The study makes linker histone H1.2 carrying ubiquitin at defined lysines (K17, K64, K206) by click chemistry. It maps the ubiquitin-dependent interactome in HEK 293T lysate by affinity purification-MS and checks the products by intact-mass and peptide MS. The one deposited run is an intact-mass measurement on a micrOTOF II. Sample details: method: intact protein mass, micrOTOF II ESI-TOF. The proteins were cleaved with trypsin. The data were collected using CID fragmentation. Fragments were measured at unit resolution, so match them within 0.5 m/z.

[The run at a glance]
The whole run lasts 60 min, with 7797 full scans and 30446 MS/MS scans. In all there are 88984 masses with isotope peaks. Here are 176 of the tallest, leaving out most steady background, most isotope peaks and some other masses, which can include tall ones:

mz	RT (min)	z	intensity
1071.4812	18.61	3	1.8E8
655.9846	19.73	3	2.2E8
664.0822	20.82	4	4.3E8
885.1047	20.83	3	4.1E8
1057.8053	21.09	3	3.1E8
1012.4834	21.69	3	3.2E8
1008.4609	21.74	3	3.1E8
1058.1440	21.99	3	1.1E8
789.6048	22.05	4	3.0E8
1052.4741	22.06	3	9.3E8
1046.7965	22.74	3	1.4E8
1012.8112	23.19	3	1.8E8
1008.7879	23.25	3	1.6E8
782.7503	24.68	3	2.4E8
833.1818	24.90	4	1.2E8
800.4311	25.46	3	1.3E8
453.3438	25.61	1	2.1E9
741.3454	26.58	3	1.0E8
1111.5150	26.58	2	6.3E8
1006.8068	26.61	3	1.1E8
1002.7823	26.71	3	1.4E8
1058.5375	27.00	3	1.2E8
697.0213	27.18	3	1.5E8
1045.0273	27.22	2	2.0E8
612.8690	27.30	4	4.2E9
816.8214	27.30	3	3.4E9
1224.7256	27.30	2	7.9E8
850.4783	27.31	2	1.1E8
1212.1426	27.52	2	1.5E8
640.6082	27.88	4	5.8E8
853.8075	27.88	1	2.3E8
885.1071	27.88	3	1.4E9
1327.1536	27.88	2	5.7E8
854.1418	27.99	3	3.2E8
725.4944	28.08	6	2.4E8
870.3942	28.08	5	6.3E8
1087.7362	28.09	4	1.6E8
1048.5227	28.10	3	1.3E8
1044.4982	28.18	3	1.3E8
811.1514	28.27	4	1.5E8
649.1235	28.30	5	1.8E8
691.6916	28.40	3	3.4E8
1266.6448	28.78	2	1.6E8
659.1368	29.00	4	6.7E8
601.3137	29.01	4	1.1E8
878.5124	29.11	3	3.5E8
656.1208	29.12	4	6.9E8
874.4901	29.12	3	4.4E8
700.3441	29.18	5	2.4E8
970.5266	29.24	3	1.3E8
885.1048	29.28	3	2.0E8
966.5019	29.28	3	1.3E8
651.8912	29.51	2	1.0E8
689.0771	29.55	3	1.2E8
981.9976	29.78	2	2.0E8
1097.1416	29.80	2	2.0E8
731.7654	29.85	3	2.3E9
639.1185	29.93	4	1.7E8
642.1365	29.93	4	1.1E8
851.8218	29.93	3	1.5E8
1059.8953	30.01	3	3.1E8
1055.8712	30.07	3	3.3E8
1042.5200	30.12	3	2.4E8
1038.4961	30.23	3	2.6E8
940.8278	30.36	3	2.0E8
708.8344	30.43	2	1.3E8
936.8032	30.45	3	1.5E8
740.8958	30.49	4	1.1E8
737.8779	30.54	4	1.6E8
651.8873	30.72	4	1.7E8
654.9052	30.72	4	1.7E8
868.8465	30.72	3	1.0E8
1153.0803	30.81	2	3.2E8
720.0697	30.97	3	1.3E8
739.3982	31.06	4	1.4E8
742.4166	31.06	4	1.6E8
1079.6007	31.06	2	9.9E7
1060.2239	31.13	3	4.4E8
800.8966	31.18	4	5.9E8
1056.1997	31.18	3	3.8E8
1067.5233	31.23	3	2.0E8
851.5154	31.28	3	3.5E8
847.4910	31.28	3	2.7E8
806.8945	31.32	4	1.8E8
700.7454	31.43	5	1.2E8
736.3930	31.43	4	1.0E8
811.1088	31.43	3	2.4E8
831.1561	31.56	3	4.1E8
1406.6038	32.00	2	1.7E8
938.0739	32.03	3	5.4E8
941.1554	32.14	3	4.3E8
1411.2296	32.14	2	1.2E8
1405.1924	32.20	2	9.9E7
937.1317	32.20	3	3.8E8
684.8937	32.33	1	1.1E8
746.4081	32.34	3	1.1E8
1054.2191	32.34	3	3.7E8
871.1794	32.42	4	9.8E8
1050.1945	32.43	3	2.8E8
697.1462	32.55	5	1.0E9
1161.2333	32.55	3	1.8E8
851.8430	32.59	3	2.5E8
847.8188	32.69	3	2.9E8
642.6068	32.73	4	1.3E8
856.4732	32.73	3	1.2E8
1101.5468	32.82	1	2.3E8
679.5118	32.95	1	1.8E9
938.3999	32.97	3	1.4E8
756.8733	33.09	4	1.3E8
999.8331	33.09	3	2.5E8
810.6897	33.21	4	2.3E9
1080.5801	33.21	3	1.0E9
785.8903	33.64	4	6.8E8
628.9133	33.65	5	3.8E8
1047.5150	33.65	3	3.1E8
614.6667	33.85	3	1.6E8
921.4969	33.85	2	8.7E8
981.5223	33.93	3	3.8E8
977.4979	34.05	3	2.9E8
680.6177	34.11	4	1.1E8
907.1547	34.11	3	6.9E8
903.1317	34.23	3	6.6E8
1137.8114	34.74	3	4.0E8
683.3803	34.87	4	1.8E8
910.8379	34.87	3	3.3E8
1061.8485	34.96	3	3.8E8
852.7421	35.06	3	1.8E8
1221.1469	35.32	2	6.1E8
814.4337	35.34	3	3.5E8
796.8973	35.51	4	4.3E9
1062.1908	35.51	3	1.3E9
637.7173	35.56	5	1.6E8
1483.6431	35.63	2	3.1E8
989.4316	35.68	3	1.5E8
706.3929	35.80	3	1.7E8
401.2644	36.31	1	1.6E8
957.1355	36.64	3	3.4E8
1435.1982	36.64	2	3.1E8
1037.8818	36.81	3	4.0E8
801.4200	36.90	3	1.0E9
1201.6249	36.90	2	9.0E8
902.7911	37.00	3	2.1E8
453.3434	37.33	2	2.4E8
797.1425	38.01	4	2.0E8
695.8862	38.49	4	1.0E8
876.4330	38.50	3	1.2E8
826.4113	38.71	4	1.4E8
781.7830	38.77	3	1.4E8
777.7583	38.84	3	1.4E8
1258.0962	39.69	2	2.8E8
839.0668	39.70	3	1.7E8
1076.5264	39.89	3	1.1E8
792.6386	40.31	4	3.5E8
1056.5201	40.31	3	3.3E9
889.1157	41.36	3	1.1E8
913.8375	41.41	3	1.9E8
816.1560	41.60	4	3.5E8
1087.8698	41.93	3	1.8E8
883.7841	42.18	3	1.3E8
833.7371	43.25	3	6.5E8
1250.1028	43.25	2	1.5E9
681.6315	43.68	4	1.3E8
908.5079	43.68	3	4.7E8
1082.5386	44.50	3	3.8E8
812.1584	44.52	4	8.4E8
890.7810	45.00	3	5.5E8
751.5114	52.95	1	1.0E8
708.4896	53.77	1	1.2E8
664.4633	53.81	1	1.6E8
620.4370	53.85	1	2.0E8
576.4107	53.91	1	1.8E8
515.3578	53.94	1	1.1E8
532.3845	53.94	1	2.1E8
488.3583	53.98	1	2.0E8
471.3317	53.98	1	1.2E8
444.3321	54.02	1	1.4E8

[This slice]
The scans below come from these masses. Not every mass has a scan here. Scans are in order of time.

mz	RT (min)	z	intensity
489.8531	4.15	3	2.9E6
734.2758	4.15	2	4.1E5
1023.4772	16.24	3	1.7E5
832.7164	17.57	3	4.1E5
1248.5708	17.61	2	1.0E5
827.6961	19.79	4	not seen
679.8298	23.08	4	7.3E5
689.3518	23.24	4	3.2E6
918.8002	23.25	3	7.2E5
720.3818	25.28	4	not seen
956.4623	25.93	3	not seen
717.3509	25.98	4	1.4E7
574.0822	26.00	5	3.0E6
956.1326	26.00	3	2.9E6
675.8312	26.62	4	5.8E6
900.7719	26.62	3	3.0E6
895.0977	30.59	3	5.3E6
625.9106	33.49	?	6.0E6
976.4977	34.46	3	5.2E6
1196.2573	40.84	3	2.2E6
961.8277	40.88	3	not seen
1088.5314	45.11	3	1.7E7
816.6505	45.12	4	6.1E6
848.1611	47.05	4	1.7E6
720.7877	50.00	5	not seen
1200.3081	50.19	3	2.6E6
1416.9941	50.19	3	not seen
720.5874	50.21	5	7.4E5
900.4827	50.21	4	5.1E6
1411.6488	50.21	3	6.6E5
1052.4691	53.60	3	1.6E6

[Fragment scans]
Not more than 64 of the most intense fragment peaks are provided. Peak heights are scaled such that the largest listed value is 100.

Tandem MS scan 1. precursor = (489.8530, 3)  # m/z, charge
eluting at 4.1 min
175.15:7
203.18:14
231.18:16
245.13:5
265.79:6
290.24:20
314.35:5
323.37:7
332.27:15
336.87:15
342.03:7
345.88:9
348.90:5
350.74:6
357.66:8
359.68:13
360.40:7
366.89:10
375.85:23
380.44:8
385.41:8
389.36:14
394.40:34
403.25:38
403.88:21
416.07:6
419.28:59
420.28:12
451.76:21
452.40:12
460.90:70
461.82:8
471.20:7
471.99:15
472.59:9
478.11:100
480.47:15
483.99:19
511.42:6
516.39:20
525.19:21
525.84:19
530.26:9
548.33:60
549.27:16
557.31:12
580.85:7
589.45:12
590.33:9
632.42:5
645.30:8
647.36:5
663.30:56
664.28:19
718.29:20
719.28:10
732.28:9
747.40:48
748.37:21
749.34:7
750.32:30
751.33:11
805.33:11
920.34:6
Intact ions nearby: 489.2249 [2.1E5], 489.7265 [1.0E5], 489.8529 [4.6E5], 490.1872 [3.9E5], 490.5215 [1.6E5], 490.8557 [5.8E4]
Best match: GFHSC(+57.02)ESDEEDR
Conf.: 0.99
Ion assignments: 460.90 = b8^2, 548.33 = y4, 419.28 = y3, 663.30 = y5, 403.25 = b7^2, 394.40 = b7-18^2, 750.32 = y6, 375.85 = y6^2, 525.19 = b9^2, 451.76 = b8-18^2, 718.29 = b6, 290.24 = y2, 516.39 = b9-18^2, 483.99 = p-18^3, 664.28 = y5 isotope, 549.27 = y4 isotope, 332.27 = y5^2, 359.68 = b6^2, 420.28 = y3 isotope, 751.33 = y6 isotope, 805.33 = b7, 366.89 = y6-18^2, 719.28 = b6 isotope, 530.26 = y4-18, 645.30 = y5-18, 580.85 = b10-18^2, 175.15 = y1, 350.74 = b6-18^2, 920.34 = b8, 511.42 = y8-18^2, 647.36 = b11^2, 314.35 = a3, 632.42 = y10^2

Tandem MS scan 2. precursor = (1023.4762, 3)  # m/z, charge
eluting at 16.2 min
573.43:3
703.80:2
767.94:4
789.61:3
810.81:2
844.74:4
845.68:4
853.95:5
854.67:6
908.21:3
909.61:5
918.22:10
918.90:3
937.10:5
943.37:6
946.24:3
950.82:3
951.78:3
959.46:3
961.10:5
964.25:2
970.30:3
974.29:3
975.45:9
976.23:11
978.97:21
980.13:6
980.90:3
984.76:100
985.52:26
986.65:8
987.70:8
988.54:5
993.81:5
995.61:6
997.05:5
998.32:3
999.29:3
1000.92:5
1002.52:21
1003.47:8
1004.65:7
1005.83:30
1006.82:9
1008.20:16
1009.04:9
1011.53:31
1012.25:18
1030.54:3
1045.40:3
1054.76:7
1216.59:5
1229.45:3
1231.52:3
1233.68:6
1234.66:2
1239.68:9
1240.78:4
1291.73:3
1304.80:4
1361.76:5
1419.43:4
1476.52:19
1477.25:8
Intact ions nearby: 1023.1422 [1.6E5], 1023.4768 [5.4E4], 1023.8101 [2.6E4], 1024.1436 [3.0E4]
Best match: LMEIAQQQHAQQQTAGADASANNAKDDDV
Conf.: 0.80
Not ruled out: other (0.20)
Ion assignments: 984.76 = b28^3, 1476.52 = b28^2, 918.22 = b17^2, 1239.68 = b24^2, 975.45 = b18^2, 995.61 = y20^2, 943.37 = y9-18, 853.95 = b15^2, 1216.59 = y12-18, 1291.73 = y25^2, 1030.54 = y10-18

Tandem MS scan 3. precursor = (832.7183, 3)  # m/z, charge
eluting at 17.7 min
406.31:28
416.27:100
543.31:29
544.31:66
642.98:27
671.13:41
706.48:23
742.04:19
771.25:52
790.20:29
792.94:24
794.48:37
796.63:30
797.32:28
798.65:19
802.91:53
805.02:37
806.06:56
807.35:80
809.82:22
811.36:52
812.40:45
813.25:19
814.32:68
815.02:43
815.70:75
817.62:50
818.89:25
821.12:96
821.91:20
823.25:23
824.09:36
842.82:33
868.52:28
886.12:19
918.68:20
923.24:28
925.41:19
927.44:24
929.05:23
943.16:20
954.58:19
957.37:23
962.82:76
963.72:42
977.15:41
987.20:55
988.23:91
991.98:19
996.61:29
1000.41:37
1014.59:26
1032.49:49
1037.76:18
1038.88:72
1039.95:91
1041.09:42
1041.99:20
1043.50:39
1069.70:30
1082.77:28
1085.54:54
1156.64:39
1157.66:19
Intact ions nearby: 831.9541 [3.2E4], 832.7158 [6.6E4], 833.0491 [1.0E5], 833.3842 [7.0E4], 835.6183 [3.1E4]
Best match: AGGEQEAQATAAAGEGDNGPGLQGPSR
Conf.: 0.90
Ion assignments: 416.27 = y4, 962.82 = y21^2, 544.31 = y5, 806.06 = b18-18^2, 1085.54 = b12, 811.36 = y8, 771.25 = b8, 815.02 = b18^2, 671.13 = y14^2, 977.15 = b22^2, 1069.70 = b24^2, 868.52 = y9, 406.31 = y8^2, 1014.59 = b11, 927.44 = y20^2, 706.48 = y15^2, 742.04 = y16^2, 925.41 = b10-18

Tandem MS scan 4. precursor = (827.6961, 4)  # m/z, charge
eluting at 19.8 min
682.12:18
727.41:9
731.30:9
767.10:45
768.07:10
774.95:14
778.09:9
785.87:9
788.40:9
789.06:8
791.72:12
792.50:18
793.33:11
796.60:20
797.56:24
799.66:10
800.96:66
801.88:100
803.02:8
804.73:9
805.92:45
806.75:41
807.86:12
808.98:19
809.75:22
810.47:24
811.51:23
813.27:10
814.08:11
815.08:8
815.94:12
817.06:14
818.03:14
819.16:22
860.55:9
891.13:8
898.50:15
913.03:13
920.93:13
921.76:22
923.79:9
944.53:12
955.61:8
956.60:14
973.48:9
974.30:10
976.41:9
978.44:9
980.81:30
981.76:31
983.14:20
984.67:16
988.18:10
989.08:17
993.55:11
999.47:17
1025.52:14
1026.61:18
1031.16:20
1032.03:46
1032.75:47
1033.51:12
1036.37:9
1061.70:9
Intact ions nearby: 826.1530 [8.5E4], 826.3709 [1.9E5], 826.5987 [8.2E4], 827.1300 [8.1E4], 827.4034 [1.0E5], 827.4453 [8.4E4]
Best match: VIVELQTHTPLTQWQPLHIHHAASHVTGR selected as M+1
Conf.: 0.50
Not ruled out: other (0.50)
Ion assignments: 767.10 = y14^2, 988.18 = y17^2, 727.41 = y7, 1061.70 = b18^2

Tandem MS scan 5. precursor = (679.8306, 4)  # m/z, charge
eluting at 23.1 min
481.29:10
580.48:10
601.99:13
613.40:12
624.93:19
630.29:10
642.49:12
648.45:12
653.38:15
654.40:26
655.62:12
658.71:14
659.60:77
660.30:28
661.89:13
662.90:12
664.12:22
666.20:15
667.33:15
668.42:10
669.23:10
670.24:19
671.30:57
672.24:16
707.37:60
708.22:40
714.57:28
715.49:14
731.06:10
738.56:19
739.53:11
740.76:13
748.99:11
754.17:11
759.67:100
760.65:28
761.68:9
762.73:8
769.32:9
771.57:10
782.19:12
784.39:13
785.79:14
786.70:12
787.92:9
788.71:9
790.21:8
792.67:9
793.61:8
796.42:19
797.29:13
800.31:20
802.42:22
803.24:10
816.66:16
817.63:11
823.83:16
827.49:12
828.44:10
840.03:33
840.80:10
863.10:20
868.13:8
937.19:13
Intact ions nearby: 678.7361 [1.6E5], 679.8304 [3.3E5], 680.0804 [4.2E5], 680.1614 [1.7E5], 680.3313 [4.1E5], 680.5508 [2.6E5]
Best match: QALQGVTFHMQPGEM(+15.99)AFLTGHSGAGK
Conf.: 0.90
Not ruled out: QALQGVTFHM(+15.99)QPGEMAFLTGHSGAGK (0.05)
The site of the modification is ambiguous.
Ion assignments (best match): 759.67 = y22^3, 707.37 = y20^3, 840.03 = y24^3, 802.42 = y16^2 or y23^3, 738.56 = y15^2, 827.49 = y9 or b8-18, 613.40 = y7, 868.13 = y17^2

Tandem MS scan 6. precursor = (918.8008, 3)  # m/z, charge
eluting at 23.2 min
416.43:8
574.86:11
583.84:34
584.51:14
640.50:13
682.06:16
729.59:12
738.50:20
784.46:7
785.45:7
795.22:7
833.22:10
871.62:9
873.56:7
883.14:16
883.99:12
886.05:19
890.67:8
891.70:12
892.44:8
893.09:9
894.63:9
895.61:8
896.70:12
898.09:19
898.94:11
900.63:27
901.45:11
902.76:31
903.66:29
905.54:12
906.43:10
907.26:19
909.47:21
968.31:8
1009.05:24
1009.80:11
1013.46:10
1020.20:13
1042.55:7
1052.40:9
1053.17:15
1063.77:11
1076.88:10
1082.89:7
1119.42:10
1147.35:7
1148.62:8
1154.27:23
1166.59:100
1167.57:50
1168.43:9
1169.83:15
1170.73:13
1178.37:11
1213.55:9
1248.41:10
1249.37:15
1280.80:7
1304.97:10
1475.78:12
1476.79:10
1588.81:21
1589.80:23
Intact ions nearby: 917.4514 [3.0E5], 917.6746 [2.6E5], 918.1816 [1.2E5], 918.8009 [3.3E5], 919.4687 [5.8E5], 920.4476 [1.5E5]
Best match: AWAATQSGAFKNEIIPTGGHDADGVLK
Conf.: 0.99
Ion assignments: 1166.59 = y12, 1167.57 = y12 isotope, 583.84 = y12^2, 1589.80 = b15 isotope, 1588.81 = b15, 738.50 = b14^2, 682.06 = b13^2, 1249.37 = y25^2, 1020.20 = y20^2, 640.50 = y13^2, 729.59 = b14-18^2, 1475.78 = b14, 1178.37 = y23^2, 1063.77 = y21^2, 1119.42 = b11, 1304.97 = b26^2, 833.22 = y25^3, 1476.79 = b14 isotope, 1076.88 = b21^2, 1248.41 = b25^2, 1052.40 = y11-17, 1213.55 = y24^2, 968.31 = y10, 416.43 = y4, 1148.62 = y12-18, 795.22 = b15^2, 873.56 = y17-18^2

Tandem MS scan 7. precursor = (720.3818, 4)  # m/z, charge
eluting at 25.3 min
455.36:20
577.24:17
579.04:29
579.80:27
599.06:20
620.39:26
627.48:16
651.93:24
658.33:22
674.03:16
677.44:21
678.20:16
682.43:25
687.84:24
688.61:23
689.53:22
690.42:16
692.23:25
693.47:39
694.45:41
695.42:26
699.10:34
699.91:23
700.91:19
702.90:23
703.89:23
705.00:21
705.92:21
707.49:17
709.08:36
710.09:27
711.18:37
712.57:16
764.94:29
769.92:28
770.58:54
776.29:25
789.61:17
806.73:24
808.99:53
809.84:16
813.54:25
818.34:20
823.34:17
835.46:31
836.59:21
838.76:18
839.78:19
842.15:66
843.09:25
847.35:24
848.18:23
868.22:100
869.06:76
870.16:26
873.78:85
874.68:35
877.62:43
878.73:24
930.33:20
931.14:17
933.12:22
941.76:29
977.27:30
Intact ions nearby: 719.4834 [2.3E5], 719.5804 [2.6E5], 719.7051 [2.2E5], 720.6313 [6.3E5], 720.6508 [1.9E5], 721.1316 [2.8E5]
Best match: RLGKVQMLAQAAEEHPLHGGTGIAHTR
Conf.: 0.90
Ion assignments: 842.15 = y16^2, 808.99 = y23^3, 877.62 = y17^2, 709.08 = b20^3, 699.10 = b13^2, 977.27 = y19^2, 941.76 = y18^2, 813.54 = b7, 682.43 = b6, 806.73 = y15^2, 677.44 = y13^2, 599.06 = b11^2, 455.36 = b4

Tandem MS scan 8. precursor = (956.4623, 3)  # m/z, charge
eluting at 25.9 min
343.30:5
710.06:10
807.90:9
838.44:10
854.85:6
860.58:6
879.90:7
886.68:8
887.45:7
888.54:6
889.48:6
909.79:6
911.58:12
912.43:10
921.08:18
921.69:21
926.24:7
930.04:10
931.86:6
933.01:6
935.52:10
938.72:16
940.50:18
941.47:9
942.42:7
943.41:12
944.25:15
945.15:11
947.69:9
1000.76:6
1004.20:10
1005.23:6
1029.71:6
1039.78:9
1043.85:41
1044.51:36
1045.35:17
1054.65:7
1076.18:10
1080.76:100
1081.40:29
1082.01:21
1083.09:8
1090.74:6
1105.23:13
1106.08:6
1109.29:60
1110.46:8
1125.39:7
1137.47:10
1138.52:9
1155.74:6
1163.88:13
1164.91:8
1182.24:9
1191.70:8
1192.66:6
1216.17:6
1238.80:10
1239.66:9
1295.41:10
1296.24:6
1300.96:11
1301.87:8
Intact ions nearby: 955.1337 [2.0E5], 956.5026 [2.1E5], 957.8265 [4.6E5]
Best match: HEHHPLHGQVMDEQTMVQDILLMK selected as M+1
Conf.: 0.50
Not ruled out: HEHHPLHGQ(+0.98)VMDEQTMVQDILLMK (0.10); HEHHPLHGQVMDEQ(+0.98)TMVQDILLMK (0.05); other (0.35)
Ion assignments (best match): 1163.88 = y20^2, 1300.96 = y22^2, 710.06 = b12^2, 1295.41 = b22^2, 838.44 = b14^2, 1004.20 = b17^2, 1238.80 = b21^2, 1182.24 = b20^2, 1191.70 = y10, 1125.39 = b19^2, 879.90 = b15-18^2, 1192.66 = y10 isotope, 1090.74 = y9, 860.58 = y7

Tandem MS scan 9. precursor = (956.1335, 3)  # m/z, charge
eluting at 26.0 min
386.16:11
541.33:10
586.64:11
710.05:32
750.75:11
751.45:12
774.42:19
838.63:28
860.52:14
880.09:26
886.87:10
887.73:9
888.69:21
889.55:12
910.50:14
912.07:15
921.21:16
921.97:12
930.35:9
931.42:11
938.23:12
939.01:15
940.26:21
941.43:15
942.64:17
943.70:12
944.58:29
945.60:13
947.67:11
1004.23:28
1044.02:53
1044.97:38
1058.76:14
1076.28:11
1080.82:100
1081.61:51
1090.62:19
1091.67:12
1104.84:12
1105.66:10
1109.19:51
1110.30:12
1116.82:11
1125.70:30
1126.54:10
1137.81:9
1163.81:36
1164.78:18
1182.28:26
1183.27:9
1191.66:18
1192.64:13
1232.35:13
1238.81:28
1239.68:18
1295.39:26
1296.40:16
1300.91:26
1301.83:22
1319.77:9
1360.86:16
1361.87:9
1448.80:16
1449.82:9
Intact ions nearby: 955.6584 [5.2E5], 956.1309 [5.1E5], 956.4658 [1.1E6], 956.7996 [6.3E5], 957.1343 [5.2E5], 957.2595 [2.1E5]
Best match: HEHHPLHGQVMDEQTMVQDILLMK
Conf.: 0.99
Ion assignments: 1163.81 = y20^2, 710.05 = b12^2, 1125.70 = b19^2, 1004.23 = b17^2, 1238.81 = b21^2, 838.63 = b14^2, 1295.39 = b22^2, 1300.91 = y22^2, 880.09 = b15-18^2, 1182.28 = b20^2, 774.42 = b13^2, 1090.62 = y9, 1191.66 = y10, 942.64 = y8-17, 1448.80 = y12, 1360.86 = b23^2, 860.52 = y7, 1058.76 = y18^2, 1192.64 = y10 isotope, 1232.35 = y21^2, 751.45 = b6, 1091.67 = y9 isotope, 943.70 = y8-17 isotope, 386.16 = b3-18, 541.33 = b4, 1449.82 = y12 isotope, 1319.77 = y11

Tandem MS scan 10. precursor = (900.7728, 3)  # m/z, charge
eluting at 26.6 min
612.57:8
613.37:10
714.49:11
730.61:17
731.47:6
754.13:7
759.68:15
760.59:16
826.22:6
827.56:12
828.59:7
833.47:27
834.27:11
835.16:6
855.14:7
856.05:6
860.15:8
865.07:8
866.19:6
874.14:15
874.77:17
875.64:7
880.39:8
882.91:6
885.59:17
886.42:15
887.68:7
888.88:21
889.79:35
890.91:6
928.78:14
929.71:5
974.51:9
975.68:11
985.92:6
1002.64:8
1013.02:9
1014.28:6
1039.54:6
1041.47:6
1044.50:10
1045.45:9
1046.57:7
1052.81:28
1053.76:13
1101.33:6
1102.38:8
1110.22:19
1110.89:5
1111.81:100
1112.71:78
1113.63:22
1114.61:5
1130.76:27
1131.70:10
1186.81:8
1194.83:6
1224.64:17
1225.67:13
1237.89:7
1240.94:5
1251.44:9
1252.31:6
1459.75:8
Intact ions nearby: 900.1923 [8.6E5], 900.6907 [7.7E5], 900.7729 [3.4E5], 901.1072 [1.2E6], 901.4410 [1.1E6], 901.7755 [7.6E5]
Relative to scan 5, this peptide measures about 16.00 Da lighter. Recurring here: that scan's y7. Shifted by that mass, divided by the ion's charge: that scan's y15^2 to 730.61, y17^2 to 860.15.
Best match: QALQGVTFHMQPGEMAFLTGHSGAGK
Conf.: 0.99
Ion assignments: 1052.81 = y20^2, 1130.76 = y22^2, 833.47 = b24^3, 730.61 = y15^2, 1224.64 = b11-17, 928.78 = y18^2 or b17-18^2, 1225.67 = b11-17 isotope, 827.56 = y9, 714.49 = y8, 1044.50 = b19^2, 613.37 = y7, 974.51 = y10, 1251.44 = y24^2, 1459.75 = y15, 860.15 = y17^2, 1102.38 = y21^2, 1194.83 = y23^2

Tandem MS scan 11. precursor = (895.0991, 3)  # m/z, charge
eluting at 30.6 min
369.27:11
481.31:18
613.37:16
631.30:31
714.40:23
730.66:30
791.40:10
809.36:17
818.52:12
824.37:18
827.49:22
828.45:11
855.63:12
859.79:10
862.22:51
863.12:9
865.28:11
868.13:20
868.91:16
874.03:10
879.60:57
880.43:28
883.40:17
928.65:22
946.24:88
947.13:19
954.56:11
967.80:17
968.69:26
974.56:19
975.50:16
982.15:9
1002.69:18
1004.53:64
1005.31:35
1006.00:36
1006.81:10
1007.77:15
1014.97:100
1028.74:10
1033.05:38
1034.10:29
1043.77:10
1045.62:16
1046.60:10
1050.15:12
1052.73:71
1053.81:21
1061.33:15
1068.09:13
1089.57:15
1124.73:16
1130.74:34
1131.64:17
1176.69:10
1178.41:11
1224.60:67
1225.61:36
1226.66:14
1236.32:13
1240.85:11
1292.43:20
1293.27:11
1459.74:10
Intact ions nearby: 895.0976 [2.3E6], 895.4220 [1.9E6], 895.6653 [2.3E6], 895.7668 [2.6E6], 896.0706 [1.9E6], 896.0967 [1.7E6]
Relative to scan 10, the neutral mass is about 17.02 Da lighter. Recurring here: that scan's y7, y8, y9, y10, y15, y15^2, y20^2 and y22^2.
Best match: (-17.03)-QALQGVTFHMQPGEMAFLTGHSGAGK
Conf.: 0.99
Ion assignments: 1052.73 = y20^2, 1224.60 = b11, 1225.61 = b11 isotope, 1130.74 = y22^2, 730.66 = y15^2, 714.40 = y8, 928.65 = y18^2, 827.49 = y9, 974.56 = y10, 481.31 = b5, 1045.62 = y11, 613.37 = y7, 855.63 = b16^2, 1240.85 = b24^2, 1176.69 = y12 or b22^2, 1046.60 = y11 isotope, 1459.74 = y15

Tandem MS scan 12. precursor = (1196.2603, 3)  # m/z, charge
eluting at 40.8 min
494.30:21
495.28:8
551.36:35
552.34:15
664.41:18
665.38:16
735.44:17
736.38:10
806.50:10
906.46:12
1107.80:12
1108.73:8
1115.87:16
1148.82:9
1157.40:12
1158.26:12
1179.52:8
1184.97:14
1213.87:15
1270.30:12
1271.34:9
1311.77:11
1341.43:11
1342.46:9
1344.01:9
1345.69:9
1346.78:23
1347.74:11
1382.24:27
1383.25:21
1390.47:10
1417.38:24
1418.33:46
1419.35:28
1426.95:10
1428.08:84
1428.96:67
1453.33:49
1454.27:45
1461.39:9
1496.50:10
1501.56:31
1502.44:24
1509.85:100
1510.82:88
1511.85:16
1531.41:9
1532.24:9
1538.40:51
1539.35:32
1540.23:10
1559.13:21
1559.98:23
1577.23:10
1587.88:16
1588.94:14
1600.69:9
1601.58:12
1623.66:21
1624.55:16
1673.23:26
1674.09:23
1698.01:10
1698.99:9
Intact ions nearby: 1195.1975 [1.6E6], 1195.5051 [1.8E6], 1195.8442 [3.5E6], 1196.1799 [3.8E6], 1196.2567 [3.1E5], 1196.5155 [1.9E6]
Best match: IEVEDFPAFILVDDKGNDFFQQIQLTQC(+57.02)TR
Conf.: 0.90
Ion assignments: 1428.08 = y24^2, 1501.56 = y25^2, 1673.23 = y28^2, 1623.66 = y27^2, 1559.13 = y26^2, 1115.87 = y28^3, 1213.87 = y20^2, 906.46 = y7, 1107.80 = y18^2, 1157.40 = y19^2, 1270.30 = y21^2, 1341.43 = b23^2, 1698.01 = b29-18^2, 1344.01 = y22^2

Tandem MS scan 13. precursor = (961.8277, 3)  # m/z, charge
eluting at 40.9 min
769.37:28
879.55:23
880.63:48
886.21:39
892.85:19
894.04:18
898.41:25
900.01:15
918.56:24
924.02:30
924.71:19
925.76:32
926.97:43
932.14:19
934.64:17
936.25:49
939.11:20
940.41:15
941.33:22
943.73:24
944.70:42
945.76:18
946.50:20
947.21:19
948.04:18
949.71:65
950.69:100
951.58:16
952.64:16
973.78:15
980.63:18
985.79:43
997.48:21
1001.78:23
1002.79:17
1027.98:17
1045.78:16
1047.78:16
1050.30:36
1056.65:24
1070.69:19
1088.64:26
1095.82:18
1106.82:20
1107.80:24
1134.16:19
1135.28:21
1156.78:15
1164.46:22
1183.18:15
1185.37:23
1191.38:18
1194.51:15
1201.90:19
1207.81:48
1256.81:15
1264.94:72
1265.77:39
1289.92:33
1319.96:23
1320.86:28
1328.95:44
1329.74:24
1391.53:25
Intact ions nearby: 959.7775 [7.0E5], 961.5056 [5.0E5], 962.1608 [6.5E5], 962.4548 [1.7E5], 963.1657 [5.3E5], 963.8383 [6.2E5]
Best match: LNQNSNTTILLISHDLQMLSQWADK
Conf.: 0.90
Ion assignments: 1264.94 = y22^2, 949.71 = y16^2, 1207.81 = y21^2, 1328.95 = y23^2, 886.21 = y23^3, 1056.65 = y18^2, 1183.18 = b21^2

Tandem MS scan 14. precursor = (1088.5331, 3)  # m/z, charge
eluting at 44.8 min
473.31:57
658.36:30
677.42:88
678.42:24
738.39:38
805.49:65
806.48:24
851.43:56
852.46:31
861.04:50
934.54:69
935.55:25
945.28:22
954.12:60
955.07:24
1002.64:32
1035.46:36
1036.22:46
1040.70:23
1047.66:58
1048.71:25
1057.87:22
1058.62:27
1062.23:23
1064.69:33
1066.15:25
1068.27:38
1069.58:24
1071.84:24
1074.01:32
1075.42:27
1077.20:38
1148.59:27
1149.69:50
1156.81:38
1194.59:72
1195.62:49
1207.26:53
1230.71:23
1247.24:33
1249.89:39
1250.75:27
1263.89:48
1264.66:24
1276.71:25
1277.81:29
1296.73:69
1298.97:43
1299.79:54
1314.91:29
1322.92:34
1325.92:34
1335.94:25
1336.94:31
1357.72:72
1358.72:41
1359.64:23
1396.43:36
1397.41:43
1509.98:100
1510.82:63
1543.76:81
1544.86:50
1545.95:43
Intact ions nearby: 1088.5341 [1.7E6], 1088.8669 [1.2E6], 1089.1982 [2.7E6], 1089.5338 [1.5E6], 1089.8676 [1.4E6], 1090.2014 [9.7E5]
Best match: NPALEAAALDDIYWGC(+57.02)VQQTLEQGFNIAR
Conf.: 0.99
Ion assignments: 1509.98 = b27^2, 677.42 = y6, 1543.76 = b14, 1357.72 = b13, 1194.59 = b12, 934.54 = y8, 805.49 = y7, 954.12 = y16^2, 1047.66 = y9, 473.31 = y4, 851.43 = b9, 1207.26 = y20^2, 861.04 = y15^2, 1544.86 = b14 isotope, 1149.69 = y19^2, 1195.62 = b12 isotope, 1263.89 = y21^2, 1298.97 = y22^2, 1358.72 = b13 isotope, 1156.81 = b21-18^2, 738.39 = b8, 1396.43 = b25^2, 1035.46 = y17^2, 1322.92 = b24^2, 852.46 = b9 isotope, 1058.62 = b19^2, 1148.59 = y10, 1048.71 = y9 isotope, 935.55 = y8 isotope, 1276.71 = y11, 678.42 = y6 isotope, 806.48 = y7 isotope

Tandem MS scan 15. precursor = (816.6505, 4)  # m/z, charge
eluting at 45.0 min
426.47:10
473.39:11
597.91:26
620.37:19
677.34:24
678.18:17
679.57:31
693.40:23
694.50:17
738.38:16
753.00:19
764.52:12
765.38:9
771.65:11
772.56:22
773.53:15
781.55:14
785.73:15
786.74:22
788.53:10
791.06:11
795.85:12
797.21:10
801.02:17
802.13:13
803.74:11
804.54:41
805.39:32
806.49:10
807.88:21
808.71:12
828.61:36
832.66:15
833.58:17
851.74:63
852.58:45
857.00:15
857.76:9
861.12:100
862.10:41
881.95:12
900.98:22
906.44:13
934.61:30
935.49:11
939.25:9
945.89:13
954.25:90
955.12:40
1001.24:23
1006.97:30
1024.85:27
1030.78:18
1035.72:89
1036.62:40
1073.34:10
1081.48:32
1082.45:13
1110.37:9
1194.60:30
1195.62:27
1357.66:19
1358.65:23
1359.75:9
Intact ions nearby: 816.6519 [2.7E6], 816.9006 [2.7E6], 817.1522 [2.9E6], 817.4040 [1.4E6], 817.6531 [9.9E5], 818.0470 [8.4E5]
The same neutral mass as scan 14, in a different charge state and at about the same time. Shared peaks include scan 14's b12, b13, y4, y6, y7, y15^2, y16^2 and y17^2.
Best match: NPALEAAALDDIYWGC(+57.02)VQQTLEQGFNIAR
Conf.: 0.90
Ion assignments: 861.12 = y15^2, 954.25 = y16^2, 1035.72 = y17^2, 1081.48 = b11, 805.39 = y7, 679.57 = b13^2, 1194.60 = b12, 1195.62 = b12 isotope, 677.34 = y6, 772.56 = b14^2, 620.37 = y5, 1357.66 = b13, 801.02 = b15^2, 738.38 = b8, 832.66 = y14^2, 1082.45 = b11 isotope, 473.39 = y4, 806.49 = y7 isotope

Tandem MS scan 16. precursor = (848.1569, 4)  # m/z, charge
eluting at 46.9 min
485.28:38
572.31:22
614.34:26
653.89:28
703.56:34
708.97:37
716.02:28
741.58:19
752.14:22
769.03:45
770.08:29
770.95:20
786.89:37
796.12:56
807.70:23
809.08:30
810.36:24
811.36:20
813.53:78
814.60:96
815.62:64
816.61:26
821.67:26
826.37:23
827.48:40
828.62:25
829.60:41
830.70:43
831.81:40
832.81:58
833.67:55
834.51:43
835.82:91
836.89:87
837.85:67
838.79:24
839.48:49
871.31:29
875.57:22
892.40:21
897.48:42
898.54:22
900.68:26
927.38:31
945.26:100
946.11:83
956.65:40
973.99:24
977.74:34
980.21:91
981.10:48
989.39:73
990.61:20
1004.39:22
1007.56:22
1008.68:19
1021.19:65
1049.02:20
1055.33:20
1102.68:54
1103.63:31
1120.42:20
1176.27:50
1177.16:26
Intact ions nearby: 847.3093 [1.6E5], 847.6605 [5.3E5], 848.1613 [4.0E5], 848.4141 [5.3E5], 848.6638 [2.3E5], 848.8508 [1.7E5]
Best match: unassigned

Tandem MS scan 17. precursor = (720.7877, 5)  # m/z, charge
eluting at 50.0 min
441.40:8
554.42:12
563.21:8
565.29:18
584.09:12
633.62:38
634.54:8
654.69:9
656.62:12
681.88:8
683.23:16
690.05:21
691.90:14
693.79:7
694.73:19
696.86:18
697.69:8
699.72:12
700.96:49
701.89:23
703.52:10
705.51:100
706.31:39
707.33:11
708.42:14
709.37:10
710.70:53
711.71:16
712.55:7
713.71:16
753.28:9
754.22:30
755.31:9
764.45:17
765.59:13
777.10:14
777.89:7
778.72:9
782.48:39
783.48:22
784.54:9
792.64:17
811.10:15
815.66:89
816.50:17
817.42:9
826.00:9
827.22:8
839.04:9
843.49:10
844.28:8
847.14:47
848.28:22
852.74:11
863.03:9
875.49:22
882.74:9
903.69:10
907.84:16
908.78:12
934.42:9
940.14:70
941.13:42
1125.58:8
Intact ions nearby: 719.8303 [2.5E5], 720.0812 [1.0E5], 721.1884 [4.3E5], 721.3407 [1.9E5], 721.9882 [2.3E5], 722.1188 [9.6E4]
Best match: DLLPETIPPPELDDM(+15.99)TLWQIVINILSEPPKR selected as M+1
Conf.: 0.90
Ion assignments: 940.14 = y24^3, 847.14 = b15^2, 782.48 = b7, 633.62 = y11^2, 783.48 = b7 isotope, 764.45 = b7-18, 584.09 = y10^2, 903.69 = y15^2

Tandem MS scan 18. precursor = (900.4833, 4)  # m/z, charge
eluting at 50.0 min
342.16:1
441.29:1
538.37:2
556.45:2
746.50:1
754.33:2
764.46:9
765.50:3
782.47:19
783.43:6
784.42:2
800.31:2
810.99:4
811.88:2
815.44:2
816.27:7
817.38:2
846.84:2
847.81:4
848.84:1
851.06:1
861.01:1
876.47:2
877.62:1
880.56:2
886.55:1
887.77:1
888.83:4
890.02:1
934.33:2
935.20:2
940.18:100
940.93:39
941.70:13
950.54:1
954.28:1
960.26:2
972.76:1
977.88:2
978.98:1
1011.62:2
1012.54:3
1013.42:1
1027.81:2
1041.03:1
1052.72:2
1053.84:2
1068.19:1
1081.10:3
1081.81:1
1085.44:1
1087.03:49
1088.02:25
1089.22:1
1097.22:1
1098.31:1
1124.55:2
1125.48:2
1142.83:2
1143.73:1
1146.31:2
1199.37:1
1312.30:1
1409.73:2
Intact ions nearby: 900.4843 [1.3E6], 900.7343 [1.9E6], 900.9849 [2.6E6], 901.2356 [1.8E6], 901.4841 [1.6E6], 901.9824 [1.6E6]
Best match: DLLPETIPPPELDDM(+15.99)TLWQIVINILSEPPKR
Conf.: 0.90
Ion assignments: 940.18 = y24^3, 1087.03 = y28^3, 782.47 = b7, 764.46 = b7-18, 783.43 = b7 isotope, 765.50 = b7-18 isotope, 1053.84 = y9, 1142.83 = y19^2, 977.88 = y25^3, 1027.81 = y17^2

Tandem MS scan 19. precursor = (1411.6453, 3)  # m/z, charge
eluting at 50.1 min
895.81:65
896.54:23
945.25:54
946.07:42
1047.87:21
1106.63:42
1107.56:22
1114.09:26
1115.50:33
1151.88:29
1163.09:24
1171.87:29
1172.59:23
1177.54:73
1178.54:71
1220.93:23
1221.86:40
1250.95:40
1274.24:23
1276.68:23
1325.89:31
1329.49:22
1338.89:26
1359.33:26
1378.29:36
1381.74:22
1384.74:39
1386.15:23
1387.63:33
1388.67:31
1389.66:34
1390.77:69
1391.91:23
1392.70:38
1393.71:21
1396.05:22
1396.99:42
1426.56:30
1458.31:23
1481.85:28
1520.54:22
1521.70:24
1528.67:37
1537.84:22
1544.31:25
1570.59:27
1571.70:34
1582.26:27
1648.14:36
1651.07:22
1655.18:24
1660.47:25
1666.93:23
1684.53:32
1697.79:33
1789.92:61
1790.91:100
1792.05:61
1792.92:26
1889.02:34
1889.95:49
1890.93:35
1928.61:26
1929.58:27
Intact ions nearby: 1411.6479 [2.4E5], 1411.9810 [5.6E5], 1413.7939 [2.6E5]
Best match: EGDWSAMSGFQQTMQMLN(+0.98)EGIVPTAMLVANDQMALGAMR selected as M+2
Conf.: 0.45
Not ruled out: EGDWSAMSGFQQTMQMLNEGIVPTAMLVAN(+0.98)DQMALGAMR selected as M+2 (0.20); EGDWSAMSGFQQ(+0.98)TMQMLNEGIVPTAMLVANDQMALGAMR selected as M+2 (0.10); other (0.25)
Ion assignments (best match): 1177.54 = y11, 1789.92 = y17, 945.25 = y18^2, 1106.63 = y10, 1221.86 = b22^2, 1389.66 = y13, 1889.02 = y18, 1115.50 = b20^2, 1684.53 = y31^2, 1582.26 = y29^2, 1163.09 = b21-18^2, 1274.24 = y24^2, 1276.68 = y12, 1107.56 = y10 isotope

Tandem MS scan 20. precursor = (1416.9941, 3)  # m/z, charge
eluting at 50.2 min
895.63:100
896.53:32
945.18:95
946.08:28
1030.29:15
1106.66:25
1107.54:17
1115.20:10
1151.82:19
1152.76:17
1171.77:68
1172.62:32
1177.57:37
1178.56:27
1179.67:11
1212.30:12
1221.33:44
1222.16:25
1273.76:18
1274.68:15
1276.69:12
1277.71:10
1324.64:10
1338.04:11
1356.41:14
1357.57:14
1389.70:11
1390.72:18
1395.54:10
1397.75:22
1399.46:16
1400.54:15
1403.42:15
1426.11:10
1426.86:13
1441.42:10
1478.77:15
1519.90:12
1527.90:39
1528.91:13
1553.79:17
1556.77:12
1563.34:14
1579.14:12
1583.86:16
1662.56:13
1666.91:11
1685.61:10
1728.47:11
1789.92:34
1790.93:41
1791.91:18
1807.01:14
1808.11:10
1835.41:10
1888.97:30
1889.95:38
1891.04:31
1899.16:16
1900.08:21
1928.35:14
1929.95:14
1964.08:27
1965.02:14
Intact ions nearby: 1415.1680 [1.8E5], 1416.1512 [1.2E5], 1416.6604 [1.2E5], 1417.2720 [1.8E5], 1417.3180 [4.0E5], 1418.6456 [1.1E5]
Best match: EGDWSAM(+15.99)SGFQQTMQMLNEGIVPTAMLVANDQMALGAMR selected as M+3
Conf.: 0.45
Not ruled out: EGDWSAMSGFQQTM(+15.99)QMLNEGIVPTAMLVANDQMALGAMR selected as M+3 (0.20); EGDWSAMSGFQQTMQM(+15.99)LNEGIVPTAMLVANDQMALGAMR selected as M+3 (0.10); EGDWSAM(+15.99)SGFQQTMQMLNEGIVPTAMLVAN(+0.98)DQMALGAMR selected as M+2 (0.05); other (0.20)
Ion assignments (best match): 895.63 = y17^2, 945.18 = y18^2, 1790.93 = y17 isotope, 1889.95 = y18 isotope, 1177.57 = y11, 1789.92 = y17, 1888.97 = y18, 1178.56 = y11 isotope, 1106.66 = y10, 1151.82 = y22^2, 1273.76 = y24^2, 1107.54 = y10 isotope, 1030.29 = y20^2, 1403.42 = y26^2, 1212.30 = b11, 1276.69 = y12, 1338.04 = y25^2, 1389.70 = y13, 1685.61 = b31^2, 1441.42 = b13

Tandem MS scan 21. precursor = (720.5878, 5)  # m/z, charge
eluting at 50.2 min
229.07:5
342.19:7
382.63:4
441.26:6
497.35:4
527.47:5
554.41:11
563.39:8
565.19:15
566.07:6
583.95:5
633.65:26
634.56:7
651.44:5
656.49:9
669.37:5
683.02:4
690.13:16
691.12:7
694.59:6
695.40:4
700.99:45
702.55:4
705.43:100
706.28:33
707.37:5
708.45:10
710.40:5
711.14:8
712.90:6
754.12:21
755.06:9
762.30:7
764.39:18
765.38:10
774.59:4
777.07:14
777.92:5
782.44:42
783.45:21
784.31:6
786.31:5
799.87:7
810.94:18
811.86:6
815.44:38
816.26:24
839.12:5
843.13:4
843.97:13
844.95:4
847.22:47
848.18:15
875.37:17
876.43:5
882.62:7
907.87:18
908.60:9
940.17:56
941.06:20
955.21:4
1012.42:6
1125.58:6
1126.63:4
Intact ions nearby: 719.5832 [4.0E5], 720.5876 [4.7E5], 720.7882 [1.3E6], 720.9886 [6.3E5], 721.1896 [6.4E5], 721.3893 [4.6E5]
Best match: DLLPETIPPPELDDM(+15.99)TLWQIVINILSEPPKR
Conf.: 0.98
Ion assignments: 940.17 = y24^3, 847.22 = b15^2 or y14^2, 782.44 = b7, 633.65 = y11^2, 783.45 = b7 isotope, 754.12 = y13^2, 764.39 = b7-18, 907.87 = y23^3, 875.37 = y22^3, 690.13 = y12^2, 765.38 = b7-18 isotope, 342.19 = b3, 669.37 = b6, 583.95 = y10^2, 229.07 = b2, 527.47 = y9^2, 497.35 = y4

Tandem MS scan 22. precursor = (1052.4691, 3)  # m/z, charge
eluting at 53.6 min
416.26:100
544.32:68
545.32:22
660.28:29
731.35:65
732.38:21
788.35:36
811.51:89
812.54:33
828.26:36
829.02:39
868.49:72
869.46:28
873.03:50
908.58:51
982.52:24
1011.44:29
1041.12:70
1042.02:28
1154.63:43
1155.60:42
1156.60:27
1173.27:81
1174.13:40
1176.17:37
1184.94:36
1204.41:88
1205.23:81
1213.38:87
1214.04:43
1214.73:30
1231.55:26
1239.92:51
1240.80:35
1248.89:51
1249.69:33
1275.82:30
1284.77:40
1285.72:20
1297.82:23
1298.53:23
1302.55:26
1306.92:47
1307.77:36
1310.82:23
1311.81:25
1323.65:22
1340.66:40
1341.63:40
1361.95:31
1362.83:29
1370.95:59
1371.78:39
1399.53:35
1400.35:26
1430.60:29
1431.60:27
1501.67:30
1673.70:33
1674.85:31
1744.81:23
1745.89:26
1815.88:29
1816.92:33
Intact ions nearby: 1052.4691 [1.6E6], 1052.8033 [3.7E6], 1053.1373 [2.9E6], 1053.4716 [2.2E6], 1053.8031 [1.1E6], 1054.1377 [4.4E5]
Best match: no reliable match

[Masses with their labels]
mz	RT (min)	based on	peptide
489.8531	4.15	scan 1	GFHSC(+57.02)ESDEEDR
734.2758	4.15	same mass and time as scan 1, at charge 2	GFHSC(+57.02)ESDEEDR
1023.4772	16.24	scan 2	LMEIAQQQHAQQQTAGADASANNAKDDDV (uncertain)
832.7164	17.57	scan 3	AGGEQEAQATAAAGEGDNGPGLQGPSR
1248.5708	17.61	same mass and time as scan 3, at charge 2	AGGEQEAQATAAAGEGDNGPGLQGPSR
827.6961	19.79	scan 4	VIVELQTHTPLTQWQPLHIHHAASHVTGR selected as M+1 (uncertain)
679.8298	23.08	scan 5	QALQGVTFHMQPGEM(+15.99)AFLTGHSGAGK (site uncertain)
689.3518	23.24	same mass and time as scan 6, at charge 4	AWAATQSGAFKNEIIPTGGHDADGVLK
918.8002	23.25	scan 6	AWAATQSGAFKNEIIPTGGHDADGVLK
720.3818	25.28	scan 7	RLGKVQMLAQAAEEHPLHGGTGIAHTR
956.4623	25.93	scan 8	HEHHPLHGQVMDEQTMVQDILLMK selected as M+1 (uncertain)
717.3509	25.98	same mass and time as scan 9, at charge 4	HEHHPLHGQVMDEQTMVQDILLMK
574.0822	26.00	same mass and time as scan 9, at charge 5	HEHHPLHGQVMDEQTMVQDILLMK
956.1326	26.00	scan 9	HEHHPLHGQVMDEQTMVQDILLMK
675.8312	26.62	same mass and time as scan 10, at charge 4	QALQGVTFHMQPGEMAFLTGHSGAGK
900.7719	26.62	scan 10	QALQGVTFHMQPGEMAFLTGHSGAGK
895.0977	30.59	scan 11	(-17.03)-QALQGVTFHMQPGEMAFLTGHSGAGK
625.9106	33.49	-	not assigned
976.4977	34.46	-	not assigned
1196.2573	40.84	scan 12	IEVEDFPAFILVDDKGNDFFQQIQLTQC(+57.02)TR
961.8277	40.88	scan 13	LNQNSNTTILLISHDLQMLSQWADK
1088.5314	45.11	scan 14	NPALEAAALDDIYWGC(+57.02)VQQTLEQGFNIAR
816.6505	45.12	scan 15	NPALEAAALDDIYWGC(+57.02)VQQTLEQGFNIAR
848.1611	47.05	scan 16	not assigned
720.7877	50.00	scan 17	DLLPETIPPPELDDM(+15.99)TLWQIVINILSEPPKR selected as M+1
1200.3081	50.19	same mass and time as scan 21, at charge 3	DLLPETIPPPELDDM(+15.99)TLWQIVINILSEPPKR
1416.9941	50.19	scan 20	EGDWSAM(+15.99)SGFQQTMQMLNEGIVPTAMLVANDQMALGAMR selected as M+3 (only a guess)
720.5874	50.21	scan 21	DLLPETIPPPELDDM(+15.99)TLWQIVINILSEPPKR
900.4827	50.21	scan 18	DLLPETIPPPELDDM(+15.99)TLWQIVINILSEPPKR
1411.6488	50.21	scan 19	EGDWSAMSGFQQTMQMLN(+0.98)EGIVPTAMLVANDQMALGAMR selected as M+2 (only a guess)
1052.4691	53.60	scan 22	not assigned